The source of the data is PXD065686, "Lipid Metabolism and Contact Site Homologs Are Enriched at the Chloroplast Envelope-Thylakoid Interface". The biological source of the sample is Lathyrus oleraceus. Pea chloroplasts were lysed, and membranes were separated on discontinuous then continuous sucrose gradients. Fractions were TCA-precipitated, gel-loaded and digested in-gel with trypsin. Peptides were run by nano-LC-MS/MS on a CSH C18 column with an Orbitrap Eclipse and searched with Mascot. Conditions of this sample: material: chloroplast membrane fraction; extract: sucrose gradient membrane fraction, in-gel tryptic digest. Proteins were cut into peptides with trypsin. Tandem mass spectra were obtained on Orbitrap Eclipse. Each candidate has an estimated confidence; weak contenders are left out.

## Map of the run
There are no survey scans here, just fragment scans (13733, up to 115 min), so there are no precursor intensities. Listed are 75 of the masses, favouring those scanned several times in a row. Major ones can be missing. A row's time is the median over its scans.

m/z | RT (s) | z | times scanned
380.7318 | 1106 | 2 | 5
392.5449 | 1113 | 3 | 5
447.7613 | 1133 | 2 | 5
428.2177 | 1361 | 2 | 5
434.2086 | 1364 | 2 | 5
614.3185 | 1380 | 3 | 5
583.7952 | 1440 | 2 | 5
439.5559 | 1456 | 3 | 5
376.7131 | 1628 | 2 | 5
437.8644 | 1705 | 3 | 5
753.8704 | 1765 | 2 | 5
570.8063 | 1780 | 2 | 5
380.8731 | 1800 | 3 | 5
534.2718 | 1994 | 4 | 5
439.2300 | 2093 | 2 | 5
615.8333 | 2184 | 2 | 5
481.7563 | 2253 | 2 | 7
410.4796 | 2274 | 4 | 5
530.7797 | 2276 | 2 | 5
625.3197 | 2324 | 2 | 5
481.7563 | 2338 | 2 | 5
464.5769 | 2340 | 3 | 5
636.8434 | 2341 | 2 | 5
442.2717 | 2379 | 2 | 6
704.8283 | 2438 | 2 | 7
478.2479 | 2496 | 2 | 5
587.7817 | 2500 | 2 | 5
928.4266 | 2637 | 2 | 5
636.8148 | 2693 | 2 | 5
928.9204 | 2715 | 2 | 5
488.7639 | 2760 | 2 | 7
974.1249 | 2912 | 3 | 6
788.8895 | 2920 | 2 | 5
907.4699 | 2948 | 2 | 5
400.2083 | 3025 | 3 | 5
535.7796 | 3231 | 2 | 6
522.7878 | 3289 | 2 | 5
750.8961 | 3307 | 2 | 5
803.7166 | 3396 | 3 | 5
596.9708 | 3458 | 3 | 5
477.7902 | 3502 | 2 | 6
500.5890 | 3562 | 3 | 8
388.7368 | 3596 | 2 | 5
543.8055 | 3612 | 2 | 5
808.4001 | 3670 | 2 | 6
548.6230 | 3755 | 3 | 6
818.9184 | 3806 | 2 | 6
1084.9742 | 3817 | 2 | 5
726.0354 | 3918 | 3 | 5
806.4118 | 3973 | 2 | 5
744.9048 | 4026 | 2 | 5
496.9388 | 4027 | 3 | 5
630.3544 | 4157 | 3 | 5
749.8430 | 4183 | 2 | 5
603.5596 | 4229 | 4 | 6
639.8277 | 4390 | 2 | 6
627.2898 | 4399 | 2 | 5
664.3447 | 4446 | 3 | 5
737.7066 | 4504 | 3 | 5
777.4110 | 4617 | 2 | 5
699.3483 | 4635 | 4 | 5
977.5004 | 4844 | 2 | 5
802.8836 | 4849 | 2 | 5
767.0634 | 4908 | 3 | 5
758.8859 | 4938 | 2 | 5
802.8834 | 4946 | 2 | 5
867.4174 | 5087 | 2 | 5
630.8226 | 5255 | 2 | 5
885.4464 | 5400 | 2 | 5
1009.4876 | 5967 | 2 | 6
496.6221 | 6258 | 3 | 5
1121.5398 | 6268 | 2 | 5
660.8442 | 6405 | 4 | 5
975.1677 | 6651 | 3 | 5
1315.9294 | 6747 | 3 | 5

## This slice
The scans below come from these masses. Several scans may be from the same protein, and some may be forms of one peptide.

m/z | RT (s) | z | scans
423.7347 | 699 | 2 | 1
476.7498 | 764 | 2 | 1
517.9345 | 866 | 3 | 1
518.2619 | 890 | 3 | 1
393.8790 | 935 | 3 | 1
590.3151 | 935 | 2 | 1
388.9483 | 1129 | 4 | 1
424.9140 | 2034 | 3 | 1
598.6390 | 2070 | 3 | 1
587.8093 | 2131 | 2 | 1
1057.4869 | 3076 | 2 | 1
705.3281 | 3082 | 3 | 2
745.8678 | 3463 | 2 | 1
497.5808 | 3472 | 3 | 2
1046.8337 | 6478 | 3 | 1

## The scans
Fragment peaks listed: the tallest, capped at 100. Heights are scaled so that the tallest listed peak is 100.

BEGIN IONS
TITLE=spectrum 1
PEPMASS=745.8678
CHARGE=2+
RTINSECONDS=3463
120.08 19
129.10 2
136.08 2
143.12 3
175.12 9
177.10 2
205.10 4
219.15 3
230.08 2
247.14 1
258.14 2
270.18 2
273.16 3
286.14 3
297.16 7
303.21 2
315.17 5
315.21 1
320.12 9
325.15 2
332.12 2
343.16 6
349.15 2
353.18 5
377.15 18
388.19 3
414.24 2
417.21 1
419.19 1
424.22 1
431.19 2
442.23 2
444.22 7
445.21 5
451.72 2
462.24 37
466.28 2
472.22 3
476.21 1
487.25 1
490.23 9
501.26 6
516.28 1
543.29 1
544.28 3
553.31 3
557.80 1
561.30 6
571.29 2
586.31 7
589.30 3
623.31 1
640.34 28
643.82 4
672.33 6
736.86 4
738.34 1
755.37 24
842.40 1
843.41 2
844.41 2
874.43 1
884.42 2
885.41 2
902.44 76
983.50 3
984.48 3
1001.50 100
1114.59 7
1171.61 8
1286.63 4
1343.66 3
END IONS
Candidate: FGDGIVFDSSYKR
P(correct): 99%
Source protein: peptidylprolyl isomerase (KIW84_071420, A0A9D4ZT47)
Fragment assignments: 1001.50 -> y(8) | 902.44 -> y(7) | 462.24 -> a(5) | 640.34 -> y(5) | 755.37 -> y(6) | 120.08 -> immonium F | 377.15 -> b(4) | 320.12 -> b(3) | 490.23 -> b(5) | 175.12 -> y(1) | 1171.61 -> y(10) | 1114.59 -> y(9) | 586.31 -> y(10)²⁺ | 343.16 -> internal-GDGI | 561.30 -> a(6) | 501.26 -> y(8)²⁺ | 672.33 -> y(12)²⁺ | 205.10 -> b(2) | 736.86 -> precursor-H2O²⁺ | 643.82 -> y(11)²⁺ | 1286.63 -> y(11) | 589.30 -> b(6) | 472.22 -> b(5)-H2O | 1343.66 -> y(12) | 984.48 -> y(8)-NH3 | 286.14 -> internal-DGI | 553.31 -> y(4) | 219.15 -> internal-VF-CO | 983.50 -> y(8)-H2O | 885.41 -> y(7)-NH3 | 177.10 -> a(2) | 349.15 -> a(4) | 884.42 -> y(7)-H2O | 270.18 -> internal-GIV | 451.72 -> y(7)²⁺ | 230.08 -> internal-GDG | 571.29 -> b(6)-H2O | 136.08 -> immonium Y | 466.28 -> y(3) | 303.21 -> y(2) | 557.80 -> y(9)²⁺ | 738.34 -> y(6)-NH3 | 247.14 -> internal-VF

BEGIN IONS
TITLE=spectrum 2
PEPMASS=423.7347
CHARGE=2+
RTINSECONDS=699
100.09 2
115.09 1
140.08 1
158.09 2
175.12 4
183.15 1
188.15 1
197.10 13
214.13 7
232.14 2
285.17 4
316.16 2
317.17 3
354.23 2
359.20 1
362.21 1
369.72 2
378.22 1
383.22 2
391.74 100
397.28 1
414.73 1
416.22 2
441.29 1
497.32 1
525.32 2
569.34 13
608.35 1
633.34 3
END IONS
Candidate: GRPLTM[Oxidation]R
P(correct): 98%
Source protein: peptidylprolyl isomerase (KIW84_071420, A0A9D4ZT47)
Fragment assignments: 391.74 -> precursor-CH4SO²⁺ | 569.34 -> y(5)-CH4SO | 197.10 -> b(2)-NH3 | 214.13 -> b(2) | 285.17 -> y(5)-CH4SO²⁺ | 175.12 -> y(1) | 633.34 -> y(5) | 317.17 -> y(5)²⁺ | 525.32 -> b(5) | 158.09 -> y(1)-NH3 | 608.35 -> b(6)-CH4SO | 359.20 -> y(3)-CH4SO | 497.32 -> a(5) | 414.73 -> precursor-H2O²⁺

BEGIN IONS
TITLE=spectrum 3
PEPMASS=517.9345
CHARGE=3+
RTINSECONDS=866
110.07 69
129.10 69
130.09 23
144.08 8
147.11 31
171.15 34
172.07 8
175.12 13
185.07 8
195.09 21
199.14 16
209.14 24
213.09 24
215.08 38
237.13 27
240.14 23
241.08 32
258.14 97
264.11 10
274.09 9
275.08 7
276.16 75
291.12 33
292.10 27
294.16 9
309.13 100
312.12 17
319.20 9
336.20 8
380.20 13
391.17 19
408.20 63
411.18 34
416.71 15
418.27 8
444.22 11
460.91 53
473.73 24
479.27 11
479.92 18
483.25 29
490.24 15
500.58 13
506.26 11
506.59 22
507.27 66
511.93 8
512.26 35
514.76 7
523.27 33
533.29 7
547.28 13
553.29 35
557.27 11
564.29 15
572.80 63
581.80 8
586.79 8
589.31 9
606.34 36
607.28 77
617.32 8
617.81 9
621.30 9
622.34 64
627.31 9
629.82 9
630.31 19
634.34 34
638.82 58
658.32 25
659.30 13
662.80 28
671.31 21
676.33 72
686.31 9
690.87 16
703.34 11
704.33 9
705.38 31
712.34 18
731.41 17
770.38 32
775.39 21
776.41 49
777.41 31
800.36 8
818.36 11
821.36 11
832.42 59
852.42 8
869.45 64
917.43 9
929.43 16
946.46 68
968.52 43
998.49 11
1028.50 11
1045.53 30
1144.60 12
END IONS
Candidate: NGHVVVNGVERDEK
P(correct): 99%
Source protein: signal peptidase I (KIW84_070406, A0A9D4ZUE7)
Fragment assignments: 309.13 -> b(3) | 258.14 -> y(2)-H2O | 276.16 -> y(2) | 676.33 -> y(5) | 129.10 -> y(1)-H2O | 110.07 -> immonium H | 946.46 -> y(8) | 507.27 -> b(5) | 622.34 -> y(11)²⁺ | 408.20 -> b(4) | 572.80 -> y(10)²⁺ | 832.42 -> y(7) | 638.82 -> b(12)²⁺ | 460.91 -> y(12)³⁺ | 606.34 -> b(6) | 512.26 -> precursor-NH3³⁺ | 171.15 -> internal-VV-CO | 291.12 -> b(3)-H2O | 523.27 -> y(9)²⁺ | 147.11 -> y(1) | 777.41 -> b(8) | 1045.53 -> y(9) | 292.10 -> b(3)-NH3 | 237.13 -> internal-HV | 658.32 -> y(5)-H2O | 209.14 -> internal-HV-CO | 473.73 -> y(8)²⁺ | 130.09 -> y(1)-NH3 | 195.09 -> internal-GH | 775.39 -> y(6) | 630.31 -> b(12)-NH3²⁺ | 391.17 -> b(4)-NH3 | 479.92 -> y(13)³⁺ | 929.43 -> y(8)-NH3 | 199.14 -> internal-VV | 690.87 -> y(12)²⁺ | 416.71 -> y(7)²⁺ | 490.24 -> b(5)-NH3 | 564.29 -> y(10)-NH3²⁺ | 380.20 -> a(4) | 547.28 -> y(4) | 659.30 -> y(5)-NH3 | 1144.60 -> y(10) | 703.34 -> b(13)²⁺ | 1028.50 -> y(9)-NH3 | 479.27 -> a(5) | 294.16 -> internal-GHV | 629.82 -> b(12)-H2O²⁺ | 589.31 -> b(6)-NH3 | 511.93 -> precursor-H2O³⁺ | 172.07 -> b(2) | 144.08 -> a(2) | 336.20 -> internal-HVV | 514.76 -> y(9)-NH3²⁺

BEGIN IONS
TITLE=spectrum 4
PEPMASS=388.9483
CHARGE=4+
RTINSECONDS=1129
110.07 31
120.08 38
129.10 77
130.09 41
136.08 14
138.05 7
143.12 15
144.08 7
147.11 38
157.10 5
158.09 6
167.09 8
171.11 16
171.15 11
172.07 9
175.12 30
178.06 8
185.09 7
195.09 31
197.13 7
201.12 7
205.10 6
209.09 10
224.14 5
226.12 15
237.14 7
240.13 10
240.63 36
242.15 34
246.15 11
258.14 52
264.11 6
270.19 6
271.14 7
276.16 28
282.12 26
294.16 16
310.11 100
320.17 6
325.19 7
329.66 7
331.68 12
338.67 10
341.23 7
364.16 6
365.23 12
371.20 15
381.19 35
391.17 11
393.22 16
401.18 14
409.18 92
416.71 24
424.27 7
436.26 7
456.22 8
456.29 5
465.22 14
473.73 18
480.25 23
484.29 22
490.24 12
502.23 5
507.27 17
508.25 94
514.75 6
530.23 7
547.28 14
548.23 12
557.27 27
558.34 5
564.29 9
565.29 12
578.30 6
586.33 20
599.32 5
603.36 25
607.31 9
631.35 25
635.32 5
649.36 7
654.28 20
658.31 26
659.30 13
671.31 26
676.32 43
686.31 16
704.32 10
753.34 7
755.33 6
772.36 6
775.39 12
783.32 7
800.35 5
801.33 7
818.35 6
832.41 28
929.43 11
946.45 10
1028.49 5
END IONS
Relative to scan 3, this peptide measures about 0.98 Da heavier. Recurring here: scan 3's y(2), y(4), y(5), y(6), y(7), y(7)²⁺, y(8) and y(8)²⁺. Moved by the same mass: scan 3's b(3) to 310.11, b(4) to 409.18, b(5) to 508.25, b(6) to 607.31.
Candidate: N[Deamidated]GHVVVNGVERDEK
P(correct): 90%
Source protein: signal peptidase I (KIW84_070406, A0A9D4ZUE7)
Fragment assignments: 310.11 -> b(3) | 508.25 -> b(5) | 409.18 -> b(4) | 129.10 -> y(1)-H2O | 258.14 -> y(2)-H2O | 676.32 -> y(5) | 130.09 -> y(1)-NH3 | 147.11 -> y(1) | 381.19 -> b(8)-NH3²⁺ | 110.07 -> immonium H | 195.09 -> internal-GH | 832.41 -> y(7) | 276.16 -> y(2) | 658.31 -> y(5)-H2O | 282.12 -> a(3) | 416.71 -> y(7)²⁺ | 480.25 -> a(5) | 473.73 -> y(8)²⁺ | 393.22 -> internal-GHVV | 294.16 -> internal-GHV | 465.22 -> y(8)-NH3²⁺ | 547.28 -> y(4) | 401.18 -> internal-ERD | 659.30 -> y(5)-NH3 | 490.24 -> b(5)-H2O | 775.39 -> y(6) | 929.43 -> y(8)-NH3 | 391.17 -> b(4)-H2O | 338.67 -> y(5)²⁺ | 946.45 -> y(8) | 172.07 -> internal-NG | 607.31 -> b(6) | 564.29 -> y(10)-NH3²⁺ | 167.09 -> internal-GH-CO | 144.08 -> internal-NG-CO | 329.66 -> y(5)-H2O²⁺ | 271.14 -> internal-VNG | 237.14 -> internal-HV | 205.10 -> b(4)²⁺ | 514.75 -> y(9)-NH3²⁺ | 157.10 -> internal-GV | 1028.49 -> y(9)-NH3

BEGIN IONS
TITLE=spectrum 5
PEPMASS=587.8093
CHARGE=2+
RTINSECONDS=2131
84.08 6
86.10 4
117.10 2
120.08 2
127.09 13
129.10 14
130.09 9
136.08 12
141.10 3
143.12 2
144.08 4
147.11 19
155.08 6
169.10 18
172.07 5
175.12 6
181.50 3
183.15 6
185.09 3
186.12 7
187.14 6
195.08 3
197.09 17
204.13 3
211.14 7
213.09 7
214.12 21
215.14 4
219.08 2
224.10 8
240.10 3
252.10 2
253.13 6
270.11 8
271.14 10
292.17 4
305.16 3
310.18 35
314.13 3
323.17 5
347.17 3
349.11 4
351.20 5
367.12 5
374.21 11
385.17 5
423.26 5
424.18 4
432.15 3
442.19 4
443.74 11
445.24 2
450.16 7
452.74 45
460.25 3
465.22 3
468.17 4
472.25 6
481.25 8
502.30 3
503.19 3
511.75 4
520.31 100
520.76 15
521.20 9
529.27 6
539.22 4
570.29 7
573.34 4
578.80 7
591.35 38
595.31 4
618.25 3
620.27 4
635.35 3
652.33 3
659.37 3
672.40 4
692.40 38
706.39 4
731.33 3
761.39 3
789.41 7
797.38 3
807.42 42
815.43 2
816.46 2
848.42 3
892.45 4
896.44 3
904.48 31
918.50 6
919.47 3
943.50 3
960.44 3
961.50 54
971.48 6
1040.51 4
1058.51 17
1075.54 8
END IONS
Candidate: VNGPDTAPLYK
P(correct): 99%
Source protein: Glutathione peroxidase (KIW84_032241, A0A9D5B1M3)
Fragment assignments: 520.31 -> y(4) | 961.50 -> y(9) | 452.74 -> y(8)²⁺ | 807.42 -> y(7) | 692.40 -> y(6) | 591.35 -> y(5) | 310.18 -> y(2) | 904.48 -> y(8) | 214.12 -> b(2) | 147.11 -> y(1) | 169.10 -> internal-AP | 1058.51 -> y(10)-NH3 | 197.09 -> b(2)-NH3 | 129.10 -> y(1)-H2O | 127.09 -> internal-GP-CO | 136.08 -> immonium Y | 374.21 -> internal-PLY | 443.74 -> y(8)-H2O²⁺ | 271.14 -> b(3) | 130.09 -> y(1)-NH3 | 481.25 -> y(9)²⁺ | 1075.54 -> y(10) | 270.11 -> internal-GPD | 213.09 -> internal-PD | 578.80 -> precursor-H2O²⁺ | 789.41 -> y(7)-H2O | 186.12 -> a(2) | 211.14 -> internal-PL | 529.27 -> y(10)-H2O²⁺ | 155.08 -> internal-GP | 84.08 -> immonium K-NH3 | 253.13 -> b(3)-H2O | 472.25 -> y(9)-H2O²⁺ | 183.15 -> internal-PL-CO | 423.26 -> y(3) | 172.07 -> internal-NG | 385.17 -> internal-PDTA | 292.17 -> y(2)-H2O | 595.31 -> internal-PDTAPL | 86.10 -> immonium L/I | 144.08 -> internal-NG-CO | 185.09 -> internal-PD-CO | 141.10 -> internal-AP-CO | 502.30 -> y(4)-H2O | 848.42 -> b(9)-NH3 | 314.13 -> internal-PDT | 943.50 -> y(9)-H2O | 445.24 -> internal-APLY

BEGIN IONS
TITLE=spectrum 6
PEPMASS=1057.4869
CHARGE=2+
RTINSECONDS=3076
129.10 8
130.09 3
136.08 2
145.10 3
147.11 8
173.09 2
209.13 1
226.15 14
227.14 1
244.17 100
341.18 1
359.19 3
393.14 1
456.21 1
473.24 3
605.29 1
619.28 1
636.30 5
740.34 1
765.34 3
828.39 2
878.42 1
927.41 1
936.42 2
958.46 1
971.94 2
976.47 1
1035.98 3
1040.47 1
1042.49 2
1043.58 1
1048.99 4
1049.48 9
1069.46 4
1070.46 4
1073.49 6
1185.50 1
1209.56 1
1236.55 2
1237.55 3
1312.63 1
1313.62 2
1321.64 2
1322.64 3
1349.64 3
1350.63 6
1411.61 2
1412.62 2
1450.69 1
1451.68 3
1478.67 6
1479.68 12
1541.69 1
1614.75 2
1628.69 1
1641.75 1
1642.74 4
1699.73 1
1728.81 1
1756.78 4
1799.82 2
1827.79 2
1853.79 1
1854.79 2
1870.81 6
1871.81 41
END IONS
Candidate: TAASENIDRDYLEYNDPK
P(correct): 99%
Source protein: Light-regulated protein (KIW84_033132, A0A9D5AXL3)
Fragment assignments: 244.17 -> y(2) | 226.15 -> y(2)-H2O | 147.11 -> y(1) | 129.10 -> y(1)-H2O | 1870.81 -> b(16) | 1478.67 -> b(13) | 1073.49 -> b(10) | 636.30 -> y(5) | 473.24 -> y(4) | 765.34 -> y(6) | 1237.55 -> b(11) isotope | 130.09 -> y(1)-NH3 | 359.19 -> y(3) | 1349.64 -> b(12) | 1322.64 -> a(12) isotope | 145.10 -> a(2) | 136.08 -> immonium Y | 173.09 -> b(2) | 1854.79 -> b(16)-NH3 isotope | 1236.55 -> b(11) | 1321.64 -> a(12) | 1853.79 -> b(16)-NH3 | 393.14 -> internal-YND | 1312.63 -> y(10) | 1450.69 -> a(13) | 1641.75 -> b(14) | 958.46 -> b(9) | 227.14 -> y(2)-NH3 | 456.21 -> y(4)-NH3 | 341.18 -> y(3)-H2O | 878.42 -> y(7)

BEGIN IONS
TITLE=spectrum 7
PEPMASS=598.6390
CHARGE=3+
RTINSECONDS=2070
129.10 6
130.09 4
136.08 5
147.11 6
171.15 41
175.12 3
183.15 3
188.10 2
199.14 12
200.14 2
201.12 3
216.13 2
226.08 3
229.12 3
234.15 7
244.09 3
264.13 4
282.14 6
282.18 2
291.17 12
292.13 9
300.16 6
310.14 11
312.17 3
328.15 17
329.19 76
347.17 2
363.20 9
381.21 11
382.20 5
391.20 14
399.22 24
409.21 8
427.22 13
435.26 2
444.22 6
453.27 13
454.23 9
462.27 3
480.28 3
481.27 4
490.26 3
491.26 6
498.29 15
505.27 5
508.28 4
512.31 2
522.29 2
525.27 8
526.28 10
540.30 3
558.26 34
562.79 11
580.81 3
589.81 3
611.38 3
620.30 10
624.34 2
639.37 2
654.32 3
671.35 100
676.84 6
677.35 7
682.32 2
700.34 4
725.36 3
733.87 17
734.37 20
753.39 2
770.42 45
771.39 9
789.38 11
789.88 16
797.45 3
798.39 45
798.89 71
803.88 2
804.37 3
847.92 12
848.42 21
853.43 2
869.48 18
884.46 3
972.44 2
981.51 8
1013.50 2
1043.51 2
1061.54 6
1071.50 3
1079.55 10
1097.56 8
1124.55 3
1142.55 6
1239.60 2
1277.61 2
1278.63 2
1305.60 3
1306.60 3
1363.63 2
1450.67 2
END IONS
Candidate: VVENIDDRTQVAYGSK
P(correct): 99%
Source protein: Sedoheptulose-1,7-bisphosphatase, chloroplastic (KIW84_053711, A0A9D4WVP7)
Fragment assignments: 798.89 -> y(14)²⁺ isotope | 798.39 -> y(14)²⁺ | 171.15 -> a(2) | 848.42 -> y(15)²⁺ isotope | 734.37 -> y(13)²⁺ isotope | 733.87 -> y(13)²⁺ | 789.88 -> y(14)-H2O²⁺ isotope | 391.20 -> internal-VAYG | 291.17 -> y(3) | 847.92 -> y(15)²⁺ | 199.14 -> b(2) | 789.38 -> y(14)-H2O²⁺ | 562.79 -> y(10)²⁺ | 620.30 -> y(11)²⁺ | 454.23 -> y(4) | 292.13 -> internal-AYG | 525.27 -> y(5) | 677.35 -> y(12)²⁺ isotope | 234.15 -> y(2) | 147.11 -> y(1) | 129.10 -> y(1)-H2O | 676.84 -> y(12)²⁺ | 505.27 -> y(9)²⁺ | 136.08 -> immonium Y | 130.09 -> y(1)-NH3 | 725.36 -> y(13)-NH3²⁺ | 624.34 -> y(6) | 1239.60 -> y(11) | 216.13 -> y(2)-H2O | 853.43 -> y(8)

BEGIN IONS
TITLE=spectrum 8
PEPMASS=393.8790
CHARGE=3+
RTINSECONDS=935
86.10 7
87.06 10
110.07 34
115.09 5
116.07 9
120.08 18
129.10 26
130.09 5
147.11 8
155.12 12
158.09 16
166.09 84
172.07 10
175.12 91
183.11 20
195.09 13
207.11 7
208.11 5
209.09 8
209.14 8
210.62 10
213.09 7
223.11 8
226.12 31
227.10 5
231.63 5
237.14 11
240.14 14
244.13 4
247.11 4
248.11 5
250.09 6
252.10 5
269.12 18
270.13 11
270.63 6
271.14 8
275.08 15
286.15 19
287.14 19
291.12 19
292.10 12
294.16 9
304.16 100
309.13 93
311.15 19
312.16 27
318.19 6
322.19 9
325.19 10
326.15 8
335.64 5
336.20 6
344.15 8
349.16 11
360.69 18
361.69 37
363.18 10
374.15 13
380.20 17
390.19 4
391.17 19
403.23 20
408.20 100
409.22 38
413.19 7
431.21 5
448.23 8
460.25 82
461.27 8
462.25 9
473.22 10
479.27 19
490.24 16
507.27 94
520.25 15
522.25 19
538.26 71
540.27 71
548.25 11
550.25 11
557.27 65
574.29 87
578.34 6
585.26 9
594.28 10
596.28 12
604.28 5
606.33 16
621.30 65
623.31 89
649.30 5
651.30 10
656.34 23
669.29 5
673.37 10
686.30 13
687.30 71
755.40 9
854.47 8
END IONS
Relative to scan 3, this peptide measures about 372.17 Da lighter. The peaks in common include that scan's b(2), b(3), b(4), b(5) and b(6). Moved by the same mass: that scan's y(4) to 175.12 (y(1) here), y(5) to 304.16 (y(2) here), y(6) to 403.23 (y(3) here), y(7) to 460.25 (y(4) here), y(8) to 574.29 (y(5) here).
Candidate: NGHVVVNGVER
P(correct): 99%
Source protein: signal peptidase I (KIW84_070406, A0A9D4ZUE7)
Fragment assignments: 408.20 -> b(4) | 304.16 -> y(2) | 507.27 -> b(5) | 309.13 -> b(3) | 175.12 -> y(1) | 574.29 -> y(5) | 460.25 -> y(4) | 557.27 -> y(5)-NH3 | 110.07 -> immonium H | 656.34 -> y(6)-NH3 | 403.23 -> y(3) | 287.14 -> y(2)-NH3 | 291.12 -> b(3)-H2O | 391.17 -> b(4)-NH3 | 286.15 -> y(2)-H2O | 479.27 -> a(5) | 380.20 -> a(4) | 158.09 -> y(1)-NH3 | 490.24 -> b(5)-NH3 | 606.33 -> b(6) | 195.09 -> internal-GH | 292.10 -> b(3)-NH3 | 237.14 -> internal-HV | 673.37 -> y(6) | 172.07 -> b(2) | 87.06 -> a(1) | 755.40 -> y(7)-NH3 | 294.16 -> internal-GHV | 854.47 -> y(8)-NH3 | 209.14 -> internal-HV-CO | 271.14 -> internal-VNG | 578.34 -> a(6) | 336.20 -> internal-HVV | 390.19 -> b(4)-H2O

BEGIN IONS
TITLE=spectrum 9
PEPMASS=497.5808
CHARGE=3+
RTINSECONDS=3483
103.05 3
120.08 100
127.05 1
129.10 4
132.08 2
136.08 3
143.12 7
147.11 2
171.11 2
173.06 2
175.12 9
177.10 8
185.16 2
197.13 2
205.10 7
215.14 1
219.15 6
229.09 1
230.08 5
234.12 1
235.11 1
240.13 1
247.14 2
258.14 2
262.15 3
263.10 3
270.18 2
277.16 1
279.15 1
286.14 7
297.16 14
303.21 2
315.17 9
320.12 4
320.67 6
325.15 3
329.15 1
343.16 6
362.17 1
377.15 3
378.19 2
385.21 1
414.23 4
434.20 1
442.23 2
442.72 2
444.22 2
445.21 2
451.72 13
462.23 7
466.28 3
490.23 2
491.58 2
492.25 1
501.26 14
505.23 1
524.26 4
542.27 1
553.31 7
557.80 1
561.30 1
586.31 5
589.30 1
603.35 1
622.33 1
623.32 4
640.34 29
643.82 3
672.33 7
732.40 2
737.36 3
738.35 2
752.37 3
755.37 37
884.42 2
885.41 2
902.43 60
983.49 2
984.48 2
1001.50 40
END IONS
The same neutral mass as scan 1, in a different charge state and at about the same time. Recurring here: that scan's y(7), y(7)²⁺, y(8), y(8)²⁺, y(9)²⁺, y(10)²⁺, y(11)²⁺ and y(12)²⁺.
Candidate: FGDGIVFDSSYKR
P(correct): 99%
Source protein: peptidylprolyl isomerase (KIW84_071420, A0A9D4ZT47)
Fragment assignments: 120.08 -> immonium F | 902.43 -> y(7) | 1001.50 -> y(8) | 755.37 -> y(6) | 640.34 -> y(5) | 501.26 -> y(8)²⁺ | 451.72 -> y(7)²⁺ | 175.12 -> y(1) | 177.10 -> a(2) | 286.14 -> internal-DGI | 672.33 -> y(12)²⁺ | 143.12 -> internal-GI-CO | 462.23 -> a(5) | 553.31 -> y(4) | 205.10 -> b(2) | 219.15 -> internal-VF-CO | 343.16 -> internal-GDGI | 320.67 -> y(5)²⁺ | 230.08 -> internal-GDG | 586.31 -> y(10)²⁺ | 320.12 -> b(3) | 466.28 -> y(3) | 136.08 -> immonium Y | 377.15 -> b(4) | 643.82 -> y(11)²⁺ | 263.10 -> internal-FD | 737.36 -> y(6)-H2O | 884.42 -> y(7)-H2O | 171.11 -> internal-GI | 303.21 -> y(2) | 490.23 -> b(5) | 885.41 -> y(7)-NH3 | 173.06 -> internal-GD | 983.49 -> y(8)-H2O | 984.48 -> y(8)-NH3 | 270.18 -> internal-GIV | 378.19 -> y(6)²⁺ | 491.58 -> precursor-H2O³⁺ | 738.35 -> y(6)-NH3 | 247.14 -> internal-VF | 442.72 -> y(7)-H2O²⁺ | 362.17 -> internal-VFD | 561.30 -> a(6) | 385.21 -> internal-DGIV | 557.80 -> y(9)²⁺ | 622.33 -> y(5)-H2O | 589.30 -> b(6) | 492.25 -> y(8)-H2O²⁺ | 277.16 -> y(4)²⁺ | 235.11 -> internal-FD-CO

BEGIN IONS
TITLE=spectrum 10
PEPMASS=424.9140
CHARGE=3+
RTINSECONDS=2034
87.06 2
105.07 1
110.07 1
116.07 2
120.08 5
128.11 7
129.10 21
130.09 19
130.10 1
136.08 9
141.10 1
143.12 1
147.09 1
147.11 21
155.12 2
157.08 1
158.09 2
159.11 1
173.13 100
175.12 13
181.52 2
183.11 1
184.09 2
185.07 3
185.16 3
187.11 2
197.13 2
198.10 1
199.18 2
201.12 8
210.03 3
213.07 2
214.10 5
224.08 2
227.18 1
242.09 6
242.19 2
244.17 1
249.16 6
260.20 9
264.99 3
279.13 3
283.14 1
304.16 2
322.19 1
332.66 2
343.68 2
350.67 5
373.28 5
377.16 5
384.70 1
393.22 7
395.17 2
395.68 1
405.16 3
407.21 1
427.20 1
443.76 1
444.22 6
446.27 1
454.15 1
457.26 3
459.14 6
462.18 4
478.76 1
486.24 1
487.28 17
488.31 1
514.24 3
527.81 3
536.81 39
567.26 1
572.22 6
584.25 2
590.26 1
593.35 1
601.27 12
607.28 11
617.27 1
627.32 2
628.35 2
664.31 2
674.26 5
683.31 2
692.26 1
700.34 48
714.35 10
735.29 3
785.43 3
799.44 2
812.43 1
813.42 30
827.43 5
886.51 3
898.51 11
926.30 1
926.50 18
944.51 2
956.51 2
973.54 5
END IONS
Candidate: SIVSNRQDLLK
P(correct): 99%
Source protein: Zinc metalloprotease egy2 (KIW84_021136, A0A9D4YCN1)
Fragment assignments: 173.13 -> a(2) | 536.81 -> y(9)²⁺ | 147.11 -> y(1) | 129.10 -> y(1)-H2O | 130.09 -> y(1)-NH3 | 487.28 -> y(8)²⁺ | 260.20 -> y(2) | 201.12 -> b(2) | 393.22 -> b(7)²⁺ | 973.54 -> y(8) | 373.28 -> y(3) | 457.26 -> internal-VSNR | 527.81 -> y(9)-H2O²⁺ | 785.43 -> b(7) | 886.51 -> y(7) | 514.24 -> internal-NRQD | 242.19 -> y(2)-H2O | 199.18 -> internal-LL-CO | 87.06 -> immonium N | 956.51 -> y(8)-NH3 | 187.11 -> internal-VS | 159.11 -> internal-VS-CO | 384.70 -> b(7)-NH3²⁺ | 183.11 -> b(2)-H2O | 227.18 -> internal-LL | 486.24 -> internal-SNRQ | 593.35 -> y(10)²⁺ | 488.31 -> y(4) | 478.76 -> y(8)-NH3²⁺ | 443.76 -> y(7)²⁺

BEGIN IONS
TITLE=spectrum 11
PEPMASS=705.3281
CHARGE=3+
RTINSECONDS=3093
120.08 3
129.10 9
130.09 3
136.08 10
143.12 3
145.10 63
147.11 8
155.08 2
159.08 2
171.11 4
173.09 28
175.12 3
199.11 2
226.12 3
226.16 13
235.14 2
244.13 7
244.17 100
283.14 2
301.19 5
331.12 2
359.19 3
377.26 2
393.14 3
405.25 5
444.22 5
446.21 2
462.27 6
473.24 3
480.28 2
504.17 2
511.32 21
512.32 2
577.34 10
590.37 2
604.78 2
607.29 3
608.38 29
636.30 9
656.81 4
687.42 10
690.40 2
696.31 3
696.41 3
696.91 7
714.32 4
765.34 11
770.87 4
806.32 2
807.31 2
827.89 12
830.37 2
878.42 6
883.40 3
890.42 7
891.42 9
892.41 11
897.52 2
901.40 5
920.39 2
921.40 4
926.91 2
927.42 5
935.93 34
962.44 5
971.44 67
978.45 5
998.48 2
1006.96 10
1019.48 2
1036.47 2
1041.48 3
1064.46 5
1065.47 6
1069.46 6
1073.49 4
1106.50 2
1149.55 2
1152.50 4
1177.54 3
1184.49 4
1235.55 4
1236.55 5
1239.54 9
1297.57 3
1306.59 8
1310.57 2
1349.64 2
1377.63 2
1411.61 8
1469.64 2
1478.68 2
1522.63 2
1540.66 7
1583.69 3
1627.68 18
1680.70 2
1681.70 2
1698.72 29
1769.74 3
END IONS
The same neutral mass as scan 6, at another charge and at about the same time. Recurring here: scan 6's b(13), y(1), y(2), y(3), y(4), y(5), y(6) and y(7).
Candidate: TAASENIDRDYLEYNDPK
P(correct): 99%
Source protein: Light-regulated protein (KIW84_033132, A0A9D5AXL3)
Fragment assignments: 244.17 -> y(2) | 971.44 -> y(16)²⁺ | 145.10 -> a(2) | 935.93 -> y(15)²⁺ | 173.09 -> b(2) | 226.16 -> y(2)-H2O | 827.89 -> y(13)²⁺ | 765.34 -> y(6) | 892.41 -> y(14)²⁺ | 1006.96 -> y(17)²⁺ | 136.08 -> immonium Y | 636.30 -> y(5) | 129.10 -> y(1)-H2O | 147.11 -> y(1) | 244.13 -> b(3) | 878.42 -> y(7) | 962.44 -> y(16)-H2O²⁺ | 1236.55 -> b(11) | 927.42 -> y(15)-NH3²⁺ | 656.81 -> y(10)²⁺ | 714.32 -> y(11)²⁺ | 770.87 -> y(12)²⁺ | 1073.49 -> b(10) | 473.24 -> y(4) | 1041.48 -> y(8) | 393.14 -> internal-YND | 883.40 -> y(14)-H2O²⁺ | 130.09 -> y(1)-NH3 | 359.19 -> y(3) | 226.12 -> b(3)-H2O | 1349.64 -> b(12) | 331.12 -> internal-SEN | 159.08 -> internal-AS | 155.08 -> b(2)-H2O | 1478.68 -> b(13)

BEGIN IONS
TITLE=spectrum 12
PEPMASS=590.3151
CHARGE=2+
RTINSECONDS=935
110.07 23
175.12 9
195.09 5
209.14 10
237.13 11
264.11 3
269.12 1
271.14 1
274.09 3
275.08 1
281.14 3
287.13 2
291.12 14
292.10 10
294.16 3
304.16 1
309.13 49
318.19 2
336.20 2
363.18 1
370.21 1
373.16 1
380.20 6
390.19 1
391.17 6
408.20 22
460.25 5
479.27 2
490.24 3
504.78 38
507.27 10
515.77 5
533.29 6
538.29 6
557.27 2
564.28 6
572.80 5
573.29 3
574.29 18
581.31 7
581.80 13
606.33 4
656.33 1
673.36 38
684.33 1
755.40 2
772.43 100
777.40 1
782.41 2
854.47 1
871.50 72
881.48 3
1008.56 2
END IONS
Same neutral mass as scan 8, at another charge and at about the same time. The peaks in common include scan 8's b(4), b(5), b(6), y(1), y(2), y(4), y(5) and y(6).
Candidate: NGHVVVNGVER
P(correct): 99%
Source protein: signal peptidase I (KIW84_070406, A0A9D4ZUE7)
Fragment assignments: 772.43 -> y(7) | 871.50 -> y(8) | 309.13 -> b(3) | 673.36 -> y(6) | 504.78 -> y(9)²⁺ | 110.07 -> immonium H | 408.20 -> b(4) | 574.29 -> y(5) | 291.12 -> b(3)-H2O | 581.80 -> precursor-NH3²⁺ | 237.13 -> internal-HV | 209.14 -> internal-HV-CO | 507.27 -> b(5) | 292.10 -> b(3)-NH3 | 175.12 -> y(1) | 581.31 -> precursor-H2O²⁺ | 533.29 -> y(10)²⁺ | 391.17 -> b(4)-NH3 | 380.20 -> a(4) | 195.09 -> internal-GH | 460.25 -> y(4) | 606.33 -> b(6) | 281.14 -> a(3) | 294.16 -> internal-GHV | 490.24 -> b(5)-NH3 | 755.40 -> y(7)-NH3 | 479.27 -> a(5) | 1008.56 -> y(9) | 557.27 -> y(5)-NH3 | 336.20 -> internal-HVV | 287.13 -> y(2)-NH3 | 854.47 -> y(8)-NH3 | 656.33 -> y(6)-NH3 | 370.21 -> internal-VVNG | 390.19 -> b(4)-H2O | 777.40 -> b(8) | 304.16 -> y(2) | 271.14 -> internal-VNG

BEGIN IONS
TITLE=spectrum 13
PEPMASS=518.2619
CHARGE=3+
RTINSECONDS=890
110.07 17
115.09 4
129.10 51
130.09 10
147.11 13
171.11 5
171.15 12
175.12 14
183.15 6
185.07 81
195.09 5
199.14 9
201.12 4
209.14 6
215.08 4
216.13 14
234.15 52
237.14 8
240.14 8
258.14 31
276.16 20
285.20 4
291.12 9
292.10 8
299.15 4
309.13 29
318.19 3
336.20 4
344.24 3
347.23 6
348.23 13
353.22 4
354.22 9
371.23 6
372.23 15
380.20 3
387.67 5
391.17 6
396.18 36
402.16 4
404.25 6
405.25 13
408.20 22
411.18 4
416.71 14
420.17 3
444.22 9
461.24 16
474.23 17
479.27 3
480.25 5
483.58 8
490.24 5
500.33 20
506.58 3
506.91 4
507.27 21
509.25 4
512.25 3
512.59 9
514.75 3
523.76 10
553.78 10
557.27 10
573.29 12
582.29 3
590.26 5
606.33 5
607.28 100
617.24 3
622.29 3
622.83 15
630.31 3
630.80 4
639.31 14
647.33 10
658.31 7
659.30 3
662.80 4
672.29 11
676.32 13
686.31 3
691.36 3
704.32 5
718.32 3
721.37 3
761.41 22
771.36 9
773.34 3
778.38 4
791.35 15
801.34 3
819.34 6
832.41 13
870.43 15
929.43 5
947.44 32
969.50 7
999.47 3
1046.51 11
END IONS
Same neutral mass as scan 4, at another charge, but 4 min earlier. A modification may sit on another residue here, which would move the fragments between the two sites. The peaks in common include scan 4's y(1), y(2), y(5), y(7) and y(7)²⁺.
Candidate: NGHVVVN[Deamidated]GVERDEK
P(correct): 99%
Source protein: signal peptidase I (KIW84_070406, A0A9D4ZUE7)
Fragment assignments: 129.10 -> y(1)-H2O | 947.44 -> y(8) | 258.14 -> y(2)-H2O | 309.13 -> b(3) | 408.20 -> b(4) | 507.27 -> b(5) | 276.16 -> y(2) | 110.07 -> immonium H | 474.23 -> y(8)²⁺ | 461.24 -> y(12)³⁺ | 622.83 -> y(11)²⁺ | 416.71 -> y(7)²⁺ | 639.31 -> b(12)²⁺ | 676.32 -> y(5) | 832.41 -> y(7) | 147.11 -> y(1) | 573.29 -> y(10)²⁺ | 1046.51 -> y(9) | 523.76 -> y(9)²⁺ | 130.09 -> y(1)-NH3 | 291.12 -> b(3)-H2O | 512.59 -> precursor-NH3³⁺ | 292.10 -> b(3)-NH3 | 658.31 -> y(5)-H2O | 391.17 -> b(4)-NH3 | 490.24 -> b(5)-NH3 | 929.43 -> y(8)-H2O | 606.33 -> b(6) | 480.25 -> y(13)³⁺ | 778.38 -> b(8) | 630.80 -> b(12)-NH3²⁺ | 336.20 -> internal-HVV | 630.31 -> b(12)-H2O²⁺ | 659.30 -> y(5)-NH3 | 512.25 -> precursor-H2O³⁺ | 380.20 -> a(4) | 479.27 -> a(5) | 721.37 -> b(7) | 514.75 -> y(9)-H2O²⁺ | 691.36 -> y(12)²⁺

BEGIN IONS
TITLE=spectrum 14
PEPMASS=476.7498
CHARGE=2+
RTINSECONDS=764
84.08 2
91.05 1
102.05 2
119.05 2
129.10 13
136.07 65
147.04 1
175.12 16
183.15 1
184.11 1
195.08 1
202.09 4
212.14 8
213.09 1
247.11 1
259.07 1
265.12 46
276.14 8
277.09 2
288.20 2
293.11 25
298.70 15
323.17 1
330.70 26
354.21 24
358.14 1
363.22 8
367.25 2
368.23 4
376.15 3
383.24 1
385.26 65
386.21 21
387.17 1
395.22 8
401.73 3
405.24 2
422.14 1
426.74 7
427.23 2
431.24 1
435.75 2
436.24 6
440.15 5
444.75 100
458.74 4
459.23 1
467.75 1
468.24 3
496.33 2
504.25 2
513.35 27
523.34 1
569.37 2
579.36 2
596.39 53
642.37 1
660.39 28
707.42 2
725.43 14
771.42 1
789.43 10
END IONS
Candidate: YEM[Oxidation]KPIR
P(correct): 99%
Source protein: signal peptidase I (KIW84_070406, A0A9D4ZUE7)
Fragment assignments: 444.75 -> precursor-CH4SO²⁺ | 385.26 -> y(3) | 136.07 -> immonium Y | 596.39 -> y(5)-CH4SO | 265.12 -> a(2) | 660.39 -> y(5) | 513.35 -> y(4) | 330.70 -> y(5)²⁺ | 293.11 -> b(2) | 386.21 -> y(6)-H2O²⁺ | 175.12 -> y(1) | 298.70 -> y(5)-CH4SO²⁺ | 725.43 -> y(6)-CH4SO | 789.43 -> y(6) | 395.22 -> y(6)²⁺ | 363.22 -> y(6)-CH4SO²⁺ | 276.14 -> internal-M[Oxidation]K | 440.15 -> b(3) | 368.23 -> y(3)-NH3 | 376.15 -> b(3)-CH4SO | 468.24 -> precursor-NH3²⁺ | 504.25 -> b(4)-CH4SO | 84.08 -> immonium K-NH3 | 288.20 -> y(2) | 367.25 -> y(3)-H2O | 277.09 -> internal-EM[Oxidation] | 496.33 -> y(4)-NH3 | 102.05 -> immonium E | 467.75 -> precursor-H2O²⁺ | 422.14 -> b(3)-H2O | 771.42 -> y(6)-H2O | 259.07 -> internal-EM[Oxidation]-H2O

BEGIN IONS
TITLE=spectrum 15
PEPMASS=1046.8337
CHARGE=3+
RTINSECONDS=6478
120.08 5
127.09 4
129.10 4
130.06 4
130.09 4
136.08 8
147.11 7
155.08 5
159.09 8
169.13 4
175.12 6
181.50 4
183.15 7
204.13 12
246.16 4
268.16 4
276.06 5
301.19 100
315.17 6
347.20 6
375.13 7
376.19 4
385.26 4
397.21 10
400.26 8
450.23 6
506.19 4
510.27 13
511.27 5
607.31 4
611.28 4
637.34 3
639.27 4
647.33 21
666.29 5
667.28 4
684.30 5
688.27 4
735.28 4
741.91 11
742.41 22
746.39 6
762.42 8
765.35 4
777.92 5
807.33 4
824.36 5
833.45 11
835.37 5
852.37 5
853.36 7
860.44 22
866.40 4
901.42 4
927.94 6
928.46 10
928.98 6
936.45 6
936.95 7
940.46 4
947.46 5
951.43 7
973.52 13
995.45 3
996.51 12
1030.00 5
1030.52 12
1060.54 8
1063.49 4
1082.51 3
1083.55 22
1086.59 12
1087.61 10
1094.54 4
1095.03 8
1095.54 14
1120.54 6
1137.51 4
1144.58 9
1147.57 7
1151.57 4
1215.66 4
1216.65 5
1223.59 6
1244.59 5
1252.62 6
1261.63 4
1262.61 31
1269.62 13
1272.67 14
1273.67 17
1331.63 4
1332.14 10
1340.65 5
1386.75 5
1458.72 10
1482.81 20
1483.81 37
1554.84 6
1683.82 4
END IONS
Candidate: SGLGYC[Carbamidomethyl]DVVEGFGDEAPLGELINVHYTAR
P(correct): 99%
Source protein: peptidylprolyl isomerase (KIW84_071420, A0A9D4ZT47)
Fragment assignments: 860.44 -> y(7) | 647.33 -> y(5) | 1482.81 -> y(13) | 1273.67 -> y(11) isotope | 1272.67 -> y(11) | 510.27 -> y(4) | 973.52 -> y(8) | 1086.59 -> y(9) | 741.91 -> y(13)²⁺ | 833.45 -> y(15)-NH3²⁺ | 397.21 -> internal-PLGE | 136.08 -> immonium Y | 375.13 -> internal-C[Carbamidomethyl]DV | 951.43 -> b(9) | 347.20 -> y(3) | 175.12 -> y(1) | 315.17 -> b(4) | 746.39 -> y(6) | 852.37 -> b(8) | 1030.00 -> y(19)²⁺ | 120.08 -> immonium F | 824.36 -> a(8) | 735.28 -> b(7)-H2O | 1215.66 -> y(10) | 268.16 -> internal-PLG | 246.16 -> y(2) | 1094.54 -> y(20)²⁺

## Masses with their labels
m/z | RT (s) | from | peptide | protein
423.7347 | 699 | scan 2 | GRPLTM[Oxidation]R | peptidylprolyl isomerase (A0A9D4ZT47)
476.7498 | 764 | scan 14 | YEM[Oxidation]KPIR | signal peptidase I (A0A9D4ZUE7)
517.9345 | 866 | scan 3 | NGHVVVNGVERDEK | signal peptidase I (A0A9D4ZUE7)
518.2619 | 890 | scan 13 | NGHVVVN[Deamidated]GVERDEK | signal peptidase I (A0A9D4ZUE7)
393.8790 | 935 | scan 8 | NGHVVVNGVER | signal peptidase I (A0A9D4ZUE7)
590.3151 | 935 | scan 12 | NGHVVVNGVER | signal peptidase I (A0A9D4ZUE7)
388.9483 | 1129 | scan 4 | N[Deamidated]GHVVVNGVERDEK | signal peptidase I (A0A9D4ZUE7)
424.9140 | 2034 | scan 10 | SIVSNRQDLLK | Zinc metalloprotease egy2 (A0A9D4YCN1)
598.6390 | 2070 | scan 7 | VVENIDDRTQVAYGSK | Sedoheptulose-1,7-bisphosphatase, chloroplastic (A0A9D4WVP7)
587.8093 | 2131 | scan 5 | VNGPDTAPLYK | Glutathione peroxidase (A0A9D5B1M3)
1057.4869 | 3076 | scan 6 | TAASENIDRDYLEYNDPK | Light-regulated protein (A0A9D5AXL3)
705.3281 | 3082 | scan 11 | TAASENIDRDYLEYNDPK | Light-regulated protein (A0A9D5AXL3)
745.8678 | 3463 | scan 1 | FGDGIVFDSSYKR | peptidylprolyl isomerase (A0A9D4ZT47)
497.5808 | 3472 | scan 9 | FGDGIVFDSSYKR | peptidylprolyl isomerase (A0A9D4ZT47)
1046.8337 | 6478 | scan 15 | SGLGYC[Carbamidomethyl]DVVEGFGDEAPLGELINVHYTAR | peptidylprolyl isomerase (A0A9D4ZT47)

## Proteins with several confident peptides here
- Scans 1, 2, 9 and 15: 3 peptides of peptidylprolyl isomerase (KIW84_071420, A0A9D4ZT47). These scans cover residues 90-138 of its 215 residues.
- Scans 3, 4, 8, 12, 13 and 14: 3 peptides of signal peptidase I (KIW84_070406, A0A9D4ZUE7). These scans cover residues 213-226 and 234-240 of its 310 residues.